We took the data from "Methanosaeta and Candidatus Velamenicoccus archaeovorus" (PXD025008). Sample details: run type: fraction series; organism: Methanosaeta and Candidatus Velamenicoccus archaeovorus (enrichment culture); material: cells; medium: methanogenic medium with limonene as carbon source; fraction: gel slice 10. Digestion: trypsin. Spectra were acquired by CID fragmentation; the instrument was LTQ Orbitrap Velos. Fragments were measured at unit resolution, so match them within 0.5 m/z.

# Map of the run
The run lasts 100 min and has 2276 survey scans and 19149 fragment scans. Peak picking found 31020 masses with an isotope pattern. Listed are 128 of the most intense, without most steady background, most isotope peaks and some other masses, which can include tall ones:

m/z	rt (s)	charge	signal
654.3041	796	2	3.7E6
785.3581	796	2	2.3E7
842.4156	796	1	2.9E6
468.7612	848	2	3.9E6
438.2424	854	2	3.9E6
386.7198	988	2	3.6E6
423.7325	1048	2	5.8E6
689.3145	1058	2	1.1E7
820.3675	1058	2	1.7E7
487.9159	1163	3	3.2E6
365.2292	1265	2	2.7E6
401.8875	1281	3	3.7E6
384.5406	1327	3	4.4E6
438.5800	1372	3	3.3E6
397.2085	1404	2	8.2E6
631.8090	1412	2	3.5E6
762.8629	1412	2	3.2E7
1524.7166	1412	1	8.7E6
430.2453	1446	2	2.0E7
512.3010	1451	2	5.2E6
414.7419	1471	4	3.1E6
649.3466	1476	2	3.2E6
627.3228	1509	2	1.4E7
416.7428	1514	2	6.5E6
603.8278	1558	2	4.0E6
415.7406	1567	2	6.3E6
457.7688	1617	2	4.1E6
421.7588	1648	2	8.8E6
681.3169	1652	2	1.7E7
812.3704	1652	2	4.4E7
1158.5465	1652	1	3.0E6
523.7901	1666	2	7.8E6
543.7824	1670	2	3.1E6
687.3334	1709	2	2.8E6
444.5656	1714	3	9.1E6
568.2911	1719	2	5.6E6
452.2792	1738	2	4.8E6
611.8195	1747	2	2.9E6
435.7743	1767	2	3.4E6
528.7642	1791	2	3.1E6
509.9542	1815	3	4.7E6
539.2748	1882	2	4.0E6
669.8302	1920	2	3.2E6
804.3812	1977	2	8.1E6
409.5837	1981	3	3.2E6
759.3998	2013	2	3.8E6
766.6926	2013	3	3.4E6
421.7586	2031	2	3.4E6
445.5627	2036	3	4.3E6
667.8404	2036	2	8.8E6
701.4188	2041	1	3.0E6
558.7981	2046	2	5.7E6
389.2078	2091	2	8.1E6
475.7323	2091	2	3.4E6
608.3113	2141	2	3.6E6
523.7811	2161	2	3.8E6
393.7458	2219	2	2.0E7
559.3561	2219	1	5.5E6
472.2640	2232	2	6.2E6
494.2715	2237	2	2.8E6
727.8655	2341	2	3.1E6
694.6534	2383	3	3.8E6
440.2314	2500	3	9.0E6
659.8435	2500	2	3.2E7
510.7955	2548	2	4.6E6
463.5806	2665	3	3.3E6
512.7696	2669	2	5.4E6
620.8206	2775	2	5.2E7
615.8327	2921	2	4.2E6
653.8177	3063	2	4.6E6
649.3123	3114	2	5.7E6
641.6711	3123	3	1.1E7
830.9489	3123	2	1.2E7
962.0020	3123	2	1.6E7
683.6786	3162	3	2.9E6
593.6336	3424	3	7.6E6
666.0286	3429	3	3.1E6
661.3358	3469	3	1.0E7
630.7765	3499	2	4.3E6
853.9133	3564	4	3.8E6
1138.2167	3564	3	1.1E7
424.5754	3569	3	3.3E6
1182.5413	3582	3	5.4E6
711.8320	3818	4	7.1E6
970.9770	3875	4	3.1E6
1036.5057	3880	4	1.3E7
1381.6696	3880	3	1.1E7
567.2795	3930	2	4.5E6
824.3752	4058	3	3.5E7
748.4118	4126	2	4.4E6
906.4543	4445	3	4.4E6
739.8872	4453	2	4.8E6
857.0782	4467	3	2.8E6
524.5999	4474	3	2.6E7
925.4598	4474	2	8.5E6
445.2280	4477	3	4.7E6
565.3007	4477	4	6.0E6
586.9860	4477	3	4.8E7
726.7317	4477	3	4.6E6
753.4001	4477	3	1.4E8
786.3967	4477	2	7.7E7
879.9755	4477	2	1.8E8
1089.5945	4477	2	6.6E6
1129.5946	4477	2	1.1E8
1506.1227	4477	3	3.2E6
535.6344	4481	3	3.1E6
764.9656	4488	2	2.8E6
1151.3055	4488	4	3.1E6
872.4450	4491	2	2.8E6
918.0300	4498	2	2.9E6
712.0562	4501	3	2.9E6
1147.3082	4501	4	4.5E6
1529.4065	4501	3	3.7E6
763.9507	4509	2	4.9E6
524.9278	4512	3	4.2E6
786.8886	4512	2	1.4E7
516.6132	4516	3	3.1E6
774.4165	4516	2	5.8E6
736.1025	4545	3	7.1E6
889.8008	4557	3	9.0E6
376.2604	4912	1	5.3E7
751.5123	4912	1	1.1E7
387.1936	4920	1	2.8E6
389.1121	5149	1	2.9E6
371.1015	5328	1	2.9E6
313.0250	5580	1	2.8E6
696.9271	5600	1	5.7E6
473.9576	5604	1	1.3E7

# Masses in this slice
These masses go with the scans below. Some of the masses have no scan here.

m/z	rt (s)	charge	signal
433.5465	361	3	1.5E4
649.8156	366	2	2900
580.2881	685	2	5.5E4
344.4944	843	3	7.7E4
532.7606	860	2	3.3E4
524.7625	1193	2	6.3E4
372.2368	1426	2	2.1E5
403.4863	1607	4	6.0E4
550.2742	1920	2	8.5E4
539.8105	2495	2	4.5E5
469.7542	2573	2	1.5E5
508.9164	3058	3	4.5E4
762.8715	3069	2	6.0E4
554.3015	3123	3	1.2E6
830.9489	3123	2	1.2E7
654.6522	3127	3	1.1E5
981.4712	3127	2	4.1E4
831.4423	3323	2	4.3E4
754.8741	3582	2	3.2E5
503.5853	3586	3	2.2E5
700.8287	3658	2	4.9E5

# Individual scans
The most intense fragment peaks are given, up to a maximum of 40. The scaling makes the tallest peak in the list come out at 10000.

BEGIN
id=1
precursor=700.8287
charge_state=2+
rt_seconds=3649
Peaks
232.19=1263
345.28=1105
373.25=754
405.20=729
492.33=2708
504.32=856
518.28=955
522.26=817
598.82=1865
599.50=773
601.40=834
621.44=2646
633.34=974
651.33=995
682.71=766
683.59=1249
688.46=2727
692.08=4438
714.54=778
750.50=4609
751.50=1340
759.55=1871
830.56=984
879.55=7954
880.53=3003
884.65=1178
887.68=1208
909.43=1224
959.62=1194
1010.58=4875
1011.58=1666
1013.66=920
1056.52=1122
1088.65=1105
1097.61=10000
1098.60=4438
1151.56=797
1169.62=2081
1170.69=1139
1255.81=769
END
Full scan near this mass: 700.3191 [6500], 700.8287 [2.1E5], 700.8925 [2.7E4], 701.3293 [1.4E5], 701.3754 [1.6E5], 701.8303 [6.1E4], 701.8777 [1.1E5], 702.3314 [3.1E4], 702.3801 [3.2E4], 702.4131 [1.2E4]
Fragment annotation: [(232.19, "y2 +GR"), (345.28, "y3 +L"), (492.33, "y4 +F"), (621.44, "y5 +E"), (750.50, "y6 +E"), (879.55, "y7 +E"), (1010.58, "y8 +M"), (1097.61, "y9 +S"), (598.82, "y10++ +V"), (522.26, "b5"), (651.33, "b6 +E"), (909.43, "b8 +EE"), (1056.52, "b9 +F"), (1169.62, "b10 +L"), (373.25, "b4-H2O"), (504.32, "b5-H2O"), (633.34, "b6-H2O"), (1151.56, "b10-H2O"), (692.08, "precursor-H2O++"), (751.50, "y6 isotope"), (880.53, "y7 isotope"), (1011.58, "y8 isotope"), (1098.60, "y9 isotope"), (1170.69, "b10 isotope")]
Sequence: FGVSMEEEFLGR, 99%

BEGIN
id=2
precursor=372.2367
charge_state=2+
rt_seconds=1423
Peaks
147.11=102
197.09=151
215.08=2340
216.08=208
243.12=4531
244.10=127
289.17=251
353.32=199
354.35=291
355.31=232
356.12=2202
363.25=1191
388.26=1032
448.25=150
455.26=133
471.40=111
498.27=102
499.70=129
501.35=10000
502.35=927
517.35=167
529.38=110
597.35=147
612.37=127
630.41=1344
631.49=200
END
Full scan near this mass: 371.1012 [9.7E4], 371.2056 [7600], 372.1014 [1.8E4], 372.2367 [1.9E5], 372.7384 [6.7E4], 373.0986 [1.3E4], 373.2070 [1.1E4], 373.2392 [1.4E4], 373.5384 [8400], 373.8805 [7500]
Fragment annotation: [(147.11, "y1 +K"), (289.17, "y3 +AA"), (388.26, "y4 +V"), (501.35, "y5 +I"), (630.41, "y6 +E"), (243.12, "b2 +LE"), (356.12, "b3 +I"), (455.26, "b4 +V"), (597.35, "b6 +AA"), (215.08, "a2"), (363.25, "precursor-H2O++"), (502.35, "y5 isotope"), (631.49, "y6 isotope")]
Sequence: LEIVAAK, 90%

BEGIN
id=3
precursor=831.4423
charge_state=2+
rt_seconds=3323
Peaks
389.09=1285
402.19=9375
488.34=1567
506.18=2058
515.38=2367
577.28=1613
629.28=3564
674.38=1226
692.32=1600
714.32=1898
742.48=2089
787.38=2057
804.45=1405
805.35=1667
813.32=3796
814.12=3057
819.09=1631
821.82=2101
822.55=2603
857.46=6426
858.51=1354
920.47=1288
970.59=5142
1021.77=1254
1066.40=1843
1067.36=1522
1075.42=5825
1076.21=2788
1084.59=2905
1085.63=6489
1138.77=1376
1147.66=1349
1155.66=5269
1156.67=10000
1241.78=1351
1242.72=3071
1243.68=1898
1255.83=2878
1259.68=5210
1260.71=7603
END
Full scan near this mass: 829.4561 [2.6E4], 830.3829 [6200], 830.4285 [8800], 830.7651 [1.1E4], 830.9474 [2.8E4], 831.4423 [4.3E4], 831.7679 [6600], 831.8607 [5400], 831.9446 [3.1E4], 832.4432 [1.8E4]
Fragment annotation: [(402.19, "y4"), (515.38, "y5 +L"), (629.28, "y6 +N"), (742.48, "y7 +L"), (857.46, "y8 +D"), (970.59, "y9 +L"), (1085.63, "y10 +N[+0.9840]"), (1156.67, "y11 +A"), (1255.83, "y12 +V"), (506.18, "b5"), (577.28, "b6 +A"), (692.32, "b7 +N[+0.9840]"), (805.35, "b8 +L"), (920.47, "b9 +D"), (1147.66, "b11 +LN"), (1260.71, "b12 +L"), (488.34, "b5-H2O"), (674.38, "b7-H2O"), (787.38, "b8-H2O"), (1242.72, "b12-H2O"), (822.55, "precursor-H2O++"), (858.51, "y8 isotope")]
Sequence: YATAVAN[+0.9840]LDLNLPSAK, 99%

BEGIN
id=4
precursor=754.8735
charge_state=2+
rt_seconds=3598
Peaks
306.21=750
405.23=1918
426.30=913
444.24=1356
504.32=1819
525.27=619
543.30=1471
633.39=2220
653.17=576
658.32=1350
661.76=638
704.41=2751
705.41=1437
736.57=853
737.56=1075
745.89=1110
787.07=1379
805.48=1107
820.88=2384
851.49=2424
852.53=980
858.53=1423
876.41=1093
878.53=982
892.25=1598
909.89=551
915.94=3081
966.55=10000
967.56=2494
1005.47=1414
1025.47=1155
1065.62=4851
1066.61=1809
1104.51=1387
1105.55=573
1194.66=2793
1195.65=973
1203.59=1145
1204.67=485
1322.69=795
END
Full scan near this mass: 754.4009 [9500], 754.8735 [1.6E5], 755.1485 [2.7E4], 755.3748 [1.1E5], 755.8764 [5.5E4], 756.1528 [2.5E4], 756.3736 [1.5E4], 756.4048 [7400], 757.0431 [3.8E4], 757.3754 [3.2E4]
Fragment annotation: [(306.21, "y2 +MR"), (405.23, "y3 +V"), (504.32, "y4 +V"), (633.39, "y5 +E"), (704.41, "y6 +A"), (851.49, "y7 +F"), (966.55, "y8 +D"), (1065.62, "y9 +V"), (1194.66, "y10 +E"), (1322.69, "y12 +GA"), (661.76, "y12++"), (444.24, "b5"), (543.30, "b6 +V"), (658.32, "b7 +D"), (805.48, "b8 +F"), (876.41, "b9 +A"), (1005.47, "b10 +E"), (1104.51, "b11 +V"), (1203.59, "b12 +V"), (525.27, "b6-H2O"), (426.30, "b5-H2O or y7++"), (745.89, "precursor-H2O++"), (852.53, "y7 isotope"), (967.56, "y8 isotope"), (1066.61, "y9 isotope"), (1105.55, "b11 isotope"), (1195.65, "y10 isotope"), (1204.67, "b12 isotope")]
Sequence: VSGAEVDFAEVVMR, 99%

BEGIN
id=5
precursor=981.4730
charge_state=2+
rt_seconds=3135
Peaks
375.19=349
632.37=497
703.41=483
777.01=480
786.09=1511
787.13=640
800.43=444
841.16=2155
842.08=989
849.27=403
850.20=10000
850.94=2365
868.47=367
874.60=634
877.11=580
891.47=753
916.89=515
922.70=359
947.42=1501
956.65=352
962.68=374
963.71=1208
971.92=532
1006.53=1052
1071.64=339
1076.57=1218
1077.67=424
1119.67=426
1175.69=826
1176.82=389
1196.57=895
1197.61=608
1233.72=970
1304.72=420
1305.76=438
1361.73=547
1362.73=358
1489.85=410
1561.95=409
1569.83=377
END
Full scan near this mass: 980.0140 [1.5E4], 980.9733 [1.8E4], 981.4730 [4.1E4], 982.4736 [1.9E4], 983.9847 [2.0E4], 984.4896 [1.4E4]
Fragment annotation: [(800.43, "y7"), (947.42, "y8 +F"), (1076.57, "y9 +E"), (1175.69, "y10 +V"), (1304.72, "y11 +E"), (1489.85, "y13 +GQ"), (874.60, "y15++ +EE"), (868.47, "b8-H2O"), (1077.67, "y9 isotope"), (1176.82, "y10 isotope")]
Sequence: TLEEGQEVEFEIEQGPK, 90%

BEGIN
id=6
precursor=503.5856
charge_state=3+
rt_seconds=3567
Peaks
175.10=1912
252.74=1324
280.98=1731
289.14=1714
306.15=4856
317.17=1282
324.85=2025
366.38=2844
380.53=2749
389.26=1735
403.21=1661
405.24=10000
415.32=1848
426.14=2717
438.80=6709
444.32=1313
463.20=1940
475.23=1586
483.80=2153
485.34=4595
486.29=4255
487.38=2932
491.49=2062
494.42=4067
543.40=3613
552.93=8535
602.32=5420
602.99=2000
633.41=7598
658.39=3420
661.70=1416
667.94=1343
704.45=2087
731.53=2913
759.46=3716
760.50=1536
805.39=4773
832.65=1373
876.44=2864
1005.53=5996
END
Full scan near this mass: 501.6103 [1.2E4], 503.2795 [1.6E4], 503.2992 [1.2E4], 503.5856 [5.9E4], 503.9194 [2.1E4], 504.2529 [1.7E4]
The same neutral mass as scan 4, in a different charge state. The peaks in common include scan 4's b8, b9, b10, y2, y3, y5, y6 and y12++.
Fragment annotation: [(175.10, "y1 +R"), (306.15, "y2 +M"), (405.24, "y3 +V"), (252.74, "y4++ +V"), (633.41, "y5 +E"), (317.17, "y5++"), (704.45, "y6 +A"), (483.80, "y8++ +DF"), (661.70, "y12++"), (444.32, "b5"), (543.40, "b6 +V"), (658.39, "b7 +D"), (805.39, "b8 +F"), (403.21, "b8++"), (876.44, "b9 +A"), (438.80, "b9++"), (1005.53, "b10 +E"), (552.93, "b11++ +V"), (602.32, "b12++ +V"), (667.94, "b13++ +M"), (289.14, "y2-NH3"), (494.42, "b10-H2O++"), (426.14, "y7++ or b5-H2O")]
Sequence: VSGAEVDFAEVVMR, 99%

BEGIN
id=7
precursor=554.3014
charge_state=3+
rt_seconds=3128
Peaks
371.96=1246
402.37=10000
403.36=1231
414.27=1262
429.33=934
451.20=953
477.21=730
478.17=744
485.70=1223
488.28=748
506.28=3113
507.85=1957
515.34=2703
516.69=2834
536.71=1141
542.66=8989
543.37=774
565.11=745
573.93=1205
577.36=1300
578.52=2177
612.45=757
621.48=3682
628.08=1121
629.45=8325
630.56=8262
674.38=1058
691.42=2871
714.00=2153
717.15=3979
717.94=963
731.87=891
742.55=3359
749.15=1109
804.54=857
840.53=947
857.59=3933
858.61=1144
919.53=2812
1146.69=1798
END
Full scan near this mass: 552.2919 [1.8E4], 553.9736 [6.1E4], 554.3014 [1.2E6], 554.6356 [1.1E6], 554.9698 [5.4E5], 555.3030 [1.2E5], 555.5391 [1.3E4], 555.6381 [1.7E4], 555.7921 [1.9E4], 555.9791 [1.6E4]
Against scan 3, the neutral mass is about 0.99 Da lighter. Shared peaks include that scan's b5, b6, y4, y5, y6, y7 and y8.
Fragment annotation: [(402.37, "y4"), (515.34, "y5 +L"), (629.45, "y6 +N"), (742.55, "y7 +L"), (371.96, "y7++"), (857.59, "y8 +D"), (429.33, "y8++"), (485.70, "y9++ +L"), (542.66, "y10++ +N"), (578.52, "y11++ +A"), (628.08, "y12++ +V"), (714.00, "y14++ +TA"), (506.28, "b5"), (577.36, "b6 +A"), (691.42, "b7 +N"), (804.54, "b8 +L"), (919.53, "b9 +D"), (1146.69, "b11 +LN"), (573.93, "b11++"), (612.45, "y6-NH3"), (840.53, "y8-NH3"), (488.28, "b5-H2O"), (674.38, "b7-NH3"), (507.85, "b10-H2O++"), (565.11, "b11-H2O++"), (621.48, "b12-H2O++"), (749.15, "b15-H2O++"), (403.36, "y4 isotope"), (858.61, "y8 isotope")]
Sequence: YATAVANLDLNLPSAK, 99%

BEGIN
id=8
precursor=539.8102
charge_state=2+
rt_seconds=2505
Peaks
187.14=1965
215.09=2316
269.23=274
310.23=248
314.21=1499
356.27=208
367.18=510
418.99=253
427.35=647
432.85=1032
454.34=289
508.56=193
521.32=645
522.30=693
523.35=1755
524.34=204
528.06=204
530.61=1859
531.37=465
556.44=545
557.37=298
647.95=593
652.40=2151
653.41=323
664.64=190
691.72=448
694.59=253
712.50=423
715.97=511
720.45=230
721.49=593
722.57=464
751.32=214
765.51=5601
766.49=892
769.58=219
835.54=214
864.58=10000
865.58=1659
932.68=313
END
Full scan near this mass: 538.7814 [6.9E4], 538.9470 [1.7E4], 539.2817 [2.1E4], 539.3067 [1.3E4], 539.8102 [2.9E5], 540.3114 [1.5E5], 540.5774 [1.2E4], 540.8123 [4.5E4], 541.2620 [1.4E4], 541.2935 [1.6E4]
Fragment annotation: [(310.23, "y2 +YK"), (367.18, "y3 +G"), (523.35, "y5 +GV"), (652.40, "y6 +E"), (765.51, "y7 +I"), (864.58, "y8 +V"), (432.85, "y8++"), (215.09, "b2 +TL"), (314.21, "b3 +V"), (427.35, "b4 +I"), (556.44, "b5 +E"), (712.50, "b7 +GV"), (769.58, "b8 +G"), (932.68, "b9 +Y"), (694.59, "b7-H2O"), (187.14, "a2"), (530.61, "precursor-H2O++"), (524.34, "y5 isotope"), (653.41, "y6 isotope"), (766.49, "y7 isotope"), (865.58, "y8 isotope")]
Sequence: TLVIEGVGYK, 99%

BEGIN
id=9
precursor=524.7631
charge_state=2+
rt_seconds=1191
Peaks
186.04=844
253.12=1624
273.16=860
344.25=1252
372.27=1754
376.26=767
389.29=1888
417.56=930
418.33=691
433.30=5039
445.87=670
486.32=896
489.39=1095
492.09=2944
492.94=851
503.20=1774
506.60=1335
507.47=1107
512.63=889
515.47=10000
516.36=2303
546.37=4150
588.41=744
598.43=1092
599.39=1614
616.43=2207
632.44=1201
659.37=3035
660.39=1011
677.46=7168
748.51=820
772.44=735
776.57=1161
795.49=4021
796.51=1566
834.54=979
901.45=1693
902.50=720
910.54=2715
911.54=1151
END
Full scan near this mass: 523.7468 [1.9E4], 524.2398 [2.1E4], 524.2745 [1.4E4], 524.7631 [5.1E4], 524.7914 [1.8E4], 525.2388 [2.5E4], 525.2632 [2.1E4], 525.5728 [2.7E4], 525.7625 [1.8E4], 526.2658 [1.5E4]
Fragment annotation: [(376.26, "y3 +SNR"), (433.30, "y4 +G"), (546.37, "y5 +L"), (677.46, "y6 +M"), (776.57, "y7 +V"), (445.87, "y8++ +N"), (273.16, "b3 +TGN"), (372.27, "b4 +V"), (503.20, "b5 +M"), (616.43, "b6 +L"), (486.32, "b5-NH3"), (598.43, "b6-H2O"), (599.39, "b6-NH3"), (344.25, "a4"), (588.41, "a6"), (515.47, "precursor-H2O++")]
Sequence: TGNVMLGSNR, 99%

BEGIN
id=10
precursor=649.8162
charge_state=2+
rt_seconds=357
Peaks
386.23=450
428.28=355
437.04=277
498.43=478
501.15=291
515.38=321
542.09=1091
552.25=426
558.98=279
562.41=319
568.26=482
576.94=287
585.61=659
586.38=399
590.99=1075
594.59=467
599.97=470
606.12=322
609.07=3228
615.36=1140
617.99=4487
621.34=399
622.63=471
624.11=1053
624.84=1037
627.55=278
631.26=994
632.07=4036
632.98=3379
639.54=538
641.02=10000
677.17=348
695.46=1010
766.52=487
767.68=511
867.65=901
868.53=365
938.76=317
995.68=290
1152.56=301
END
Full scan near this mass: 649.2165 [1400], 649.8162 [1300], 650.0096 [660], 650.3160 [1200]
Fragment annotation: [(624.11, "y5"), (695.46, "y6 +A"), (766.52, "y7 +A"), (867.65, "y8 +T"), (938.76, "y9 +A"), (995.68, "y10 +G"), (498.43, "y10++"), (542.09, "y11++ +S"), (585.61, "y12++ +S"), (515.38, "b6-H2O"), (641.02, "precursor-H2O++"), (868.53, "y8 isotope")]
Sequence: ESSGATAATM[+15.9949]TKK, 99%

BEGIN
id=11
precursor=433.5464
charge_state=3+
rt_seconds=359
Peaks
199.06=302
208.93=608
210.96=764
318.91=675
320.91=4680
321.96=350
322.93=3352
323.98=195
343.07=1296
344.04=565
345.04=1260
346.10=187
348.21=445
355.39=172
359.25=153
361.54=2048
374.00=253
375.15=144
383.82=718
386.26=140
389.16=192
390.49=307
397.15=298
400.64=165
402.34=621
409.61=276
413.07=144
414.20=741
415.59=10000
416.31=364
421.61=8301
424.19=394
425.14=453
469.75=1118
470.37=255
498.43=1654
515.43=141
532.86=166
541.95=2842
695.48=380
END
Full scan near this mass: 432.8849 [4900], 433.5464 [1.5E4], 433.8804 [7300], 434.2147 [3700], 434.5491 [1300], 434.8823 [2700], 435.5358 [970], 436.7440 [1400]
The same neutral mass as scan 10, in a different charge state and at about the same time. Recurring here: that scan's y6, y10++ and y11++.
Fragment annotation: [(695.48, "y6"), (348.21, "y6++"), (383.82, "y7++ +A"), (469.75, "y9++ +AT"), (498.43, "y10++ +G"), (541.95, "y11++ +S"), (361.54, "y11+++"), (199.06, "b2-H2O"), (343.07, "b4-H2O"), (414.20, "b5-H2O")]
Sequence: ESSGATAATM[+15.9949]TKK, 90%

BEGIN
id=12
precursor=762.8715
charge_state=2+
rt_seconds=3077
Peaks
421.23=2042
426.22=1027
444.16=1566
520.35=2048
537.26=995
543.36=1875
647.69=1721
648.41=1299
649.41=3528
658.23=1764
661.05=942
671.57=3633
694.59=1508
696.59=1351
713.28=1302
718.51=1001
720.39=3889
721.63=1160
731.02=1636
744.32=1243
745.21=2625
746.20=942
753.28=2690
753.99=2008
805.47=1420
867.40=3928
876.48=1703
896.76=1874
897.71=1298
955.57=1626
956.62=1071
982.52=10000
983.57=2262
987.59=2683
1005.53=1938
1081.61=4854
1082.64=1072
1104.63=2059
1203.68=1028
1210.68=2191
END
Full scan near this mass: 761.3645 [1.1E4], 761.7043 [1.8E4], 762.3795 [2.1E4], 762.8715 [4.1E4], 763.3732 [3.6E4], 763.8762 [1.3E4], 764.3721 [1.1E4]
Compared with scan 6, the neutral mass is about 15.99 Da heavier. Recurring here: that scan's b5, b6, b7, b8, b9 and b10. Moved by the same mass: that scan's y3 to 421.23, y5 to 649.41, y6 to 720.39.
Fragment annotation: [(421.23, "y3 +VM[+15.9949]R"), (520.35, "y4 +V"), (649.41, "y5 +E"), (720.39, "y6 +A"), (867.40, "y7 +F"), (982.52, "y8 +D"), (1081.61, "y9 +V"), (1210.68, "y10 +E"), (444.16, "b5"), (543.36, "b6 +V"), (658.23, "b7 +D"), (805.47, "b8 +F"), (876.48, "b9 +A"), (1005.53, "b10 +E"), (1104.63, "b11 +V"), (1203.68, "b12 +V"), (426.22, "b5-H2O"), (987.59, "b10-H2O"), (753.99, "precursor-H2O++"), (983.57, "y8 isotope"), (1082.64, "y9 isotope")]
Sequence: VSGAEVDFAEVVM[+15.9949]R, 99%

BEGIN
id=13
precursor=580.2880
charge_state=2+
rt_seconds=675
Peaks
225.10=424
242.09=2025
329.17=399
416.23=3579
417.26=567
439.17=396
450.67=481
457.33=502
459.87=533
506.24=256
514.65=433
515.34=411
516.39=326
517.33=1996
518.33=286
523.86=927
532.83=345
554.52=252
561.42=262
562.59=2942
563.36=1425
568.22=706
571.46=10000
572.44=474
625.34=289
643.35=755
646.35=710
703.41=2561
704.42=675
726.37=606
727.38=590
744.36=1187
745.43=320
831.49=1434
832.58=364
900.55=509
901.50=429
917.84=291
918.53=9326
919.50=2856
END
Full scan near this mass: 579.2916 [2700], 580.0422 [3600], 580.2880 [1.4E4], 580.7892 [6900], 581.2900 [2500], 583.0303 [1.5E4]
Fragment annotation: [(416.23, "y4"), (517.33, "y5 +T"), (646.35, "y6 +E"), (703.41, "y7 +G"), (831.49, "y8 +Q"), (918.53, "y9 +S"), (459.87, "y9++"), (523.86, "y10++ +Q"), (242.09, "b2 +LQ"), (329.17, "b3 +S"), (457.33, "b4 +Q"), (643.35, "b6 +GE"), (744.36, "b7 +T"), (900.55, "y9-H2O"), (225.10, "b2-NH3"), (625.34, "b6-H2O"), (726.37, "b7-H2O"), (571.46, "precursor-H2O++"), (417.26, "y4 isotope"), (518.33, "y5 isotope"), (704.42, "y7 isotope"), (745.43, "b7 isotope"), (832.58, "y8 isotope"), (919.50, "y9 isotope")]
Sequence: LQSQGETPGSR, 99%

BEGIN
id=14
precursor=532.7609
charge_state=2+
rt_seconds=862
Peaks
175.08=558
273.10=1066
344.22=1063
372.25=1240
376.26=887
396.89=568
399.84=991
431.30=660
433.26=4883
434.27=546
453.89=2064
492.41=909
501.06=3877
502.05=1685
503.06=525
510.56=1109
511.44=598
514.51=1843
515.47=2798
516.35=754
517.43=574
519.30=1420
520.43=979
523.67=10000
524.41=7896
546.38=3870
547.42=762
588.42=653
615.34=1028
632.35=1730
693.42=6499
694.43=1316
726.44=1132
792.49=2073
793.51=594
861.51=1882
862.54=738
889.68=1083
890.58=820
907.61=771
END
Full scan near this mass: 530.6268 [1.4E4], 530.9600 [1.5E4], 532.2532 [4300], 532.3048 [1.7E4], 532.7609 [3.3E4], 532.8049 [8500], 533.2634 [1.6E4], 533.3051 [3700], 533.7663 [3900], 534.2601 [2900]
Relative to scan 9, this peptide measures about 16.00 Da heavier. Shared peaks include scan 9's b3, b4, y3, y4 and y5. Shifted by that mass, divided by the ion's charge: scan 9's b5 to 519.30, b6 to 632.35, y6 to 693.42, y7 to 792.49, y8++ to 453.89.
Fragment annotation: [(175.08, "y1 +R"), (376.26, "y3 +SN"), (433.26, "y4 +G"), (546.38, "y5 +L"), (693.42, "y6 +M[+15.9949]"), (792.49, "y7 +V"), (396.89, "y7++"), (453.89, "y8++ +N"), (273.10, "b3 +TGN"), (372.25, "b4 +V"), (519.30, "b5 +M[+15.9949]"), (632.35, "b6 +L"), (615.34, "b6-NH3"), (344.22, "a4"), (523.67, "precursor-H2O++"), (434.27, "y4 isotope"), (547.42, "y5 isotope"), (694.43, "y6 isotope"), (793.51, "y7 isotope")]
Sequence: TGNVM[+15.9949]LGSNR, 99%

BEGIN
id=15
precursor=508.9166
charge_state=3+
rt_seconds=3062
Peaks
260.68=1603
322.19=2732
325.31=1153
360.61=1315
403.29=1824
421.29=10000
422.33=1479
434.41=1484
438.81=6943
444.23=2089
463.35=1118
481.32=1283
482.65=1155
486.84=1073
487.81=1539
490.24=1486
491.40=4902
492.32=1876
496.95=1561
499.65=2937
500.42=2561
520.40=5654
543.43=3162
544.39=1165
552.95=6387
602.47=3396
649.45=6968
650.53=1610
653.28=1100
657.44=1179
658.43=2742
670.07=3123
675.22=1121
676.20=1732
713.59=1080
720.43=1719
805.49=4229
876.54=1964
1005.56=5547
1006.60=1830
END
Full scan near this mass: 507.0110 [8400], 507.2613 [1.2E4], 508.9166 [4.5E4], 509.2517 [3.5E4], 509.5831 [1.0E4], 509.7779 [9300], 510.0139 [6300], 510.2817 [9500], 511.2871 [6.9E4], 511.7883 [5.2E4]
The same neutral mass as scan 12, in a different charge state and at about the same time. The peaks in common include that scan's b7, b8, b9, b10, y3, y4, y5 and y6.
Fragment annotation: [(322.19, "y2 +M[+15.9949]R"), (421.29, "y3 +V"), (520.40, "y4 +V"), (649.45, "y5 +E"), (325.31, "y5++"), (720.43, "y6 +A"), (434.41, "y7++ +F"), (670.07, "y12++"), (713.59, "y13++ +S"), (444.23, "b5"), (543.43, "b6 +V"), (658.43, "b7 +D"), (805.49, "b8 +F"), (876.54, "b9 +A"), (438.81, "b9++"), (1005.56, "b10 +E"), (552.95, "b11++ +V"), (602.47, "b12++ +V"), (676.20, "b13++ +M[+15.9949]"), (403.29, "b8++ or y3-H2O"), (422.33, "y3 isotope"), (544.39, "b6 isotope"), (650.53, "y5 isotope"), (1006.60, "b10 isotope")]
Sequence: VSGAEVDFAEVVM[+15.9949]R, 99%

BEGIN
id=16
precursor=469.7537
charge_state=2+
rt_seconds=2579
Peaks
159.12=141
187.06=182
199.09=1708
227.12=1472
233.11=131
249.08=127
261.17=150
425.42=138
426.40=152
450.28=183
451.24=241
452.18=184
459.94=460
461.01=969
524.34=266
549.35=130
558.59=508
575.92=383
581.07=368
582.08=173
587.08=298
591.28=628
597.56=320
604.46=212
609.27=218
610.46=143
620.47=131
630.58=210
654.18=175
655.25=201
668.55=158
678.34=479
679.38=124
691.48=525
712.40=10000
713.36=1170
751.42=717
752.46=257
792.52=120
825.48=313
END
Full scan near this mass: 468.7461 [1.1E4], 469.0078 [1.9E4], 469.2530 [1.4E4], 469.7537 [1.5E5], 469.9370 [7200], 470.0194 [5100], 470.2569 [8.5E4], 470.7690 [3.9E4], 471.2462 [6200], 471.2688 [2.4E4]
Fragment annotation: [(524.34, "y4"), (655.25, "y5 +M"), (712.40, "y6 +G"), (825.48, "y7 +I"), (227.12, "b2 +LI"), (199.09, "a2"), (461.01, "precursor-H2O++"), (713.36, "y6 isotope")]
Sequence: LIGMFTEK, 80%

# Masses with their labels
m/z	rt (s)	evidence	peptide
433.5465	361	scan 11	ESSGATAATM[+15.9949]TKK
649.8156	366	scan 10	ESSGATAATM[+15.9949]TKK
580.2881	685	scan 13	LQSQGETPGSR
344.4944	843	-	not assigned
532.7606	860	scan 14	TGNVM[+15.9949]LGSNR
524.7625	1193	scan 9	TGNVMLGSNR
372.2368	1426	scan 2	LEIVAAK
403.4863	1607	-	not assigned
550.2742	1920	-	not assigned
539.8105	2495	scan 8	TLVIEGVGYK
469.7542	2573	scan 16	LIGMFTEK (uncertain)
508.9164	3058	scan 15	VSGAEVDFAEVVM[+15.9949]R
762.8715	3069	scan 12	VSGAEVDFAEVVM[+15.9949]R
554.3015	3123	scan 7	YATAVANLDLNLPSAK
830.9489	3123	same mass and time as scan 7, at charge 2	YATAVANLDLNLPSAK
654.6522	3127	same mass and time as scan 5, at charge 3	TLEEGQEVEFEIEQGPK
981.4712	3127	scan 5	TLEEGQEVEFEIEQGPK
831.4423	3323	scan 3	YATAVAN[+0.9840]LDLNLPSAK
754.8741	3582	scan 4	VSGAEVDFAEVVMR
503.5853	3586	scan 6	VSGAEVDFAEVVMR
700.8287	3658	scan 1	FGVSMEEEFLGR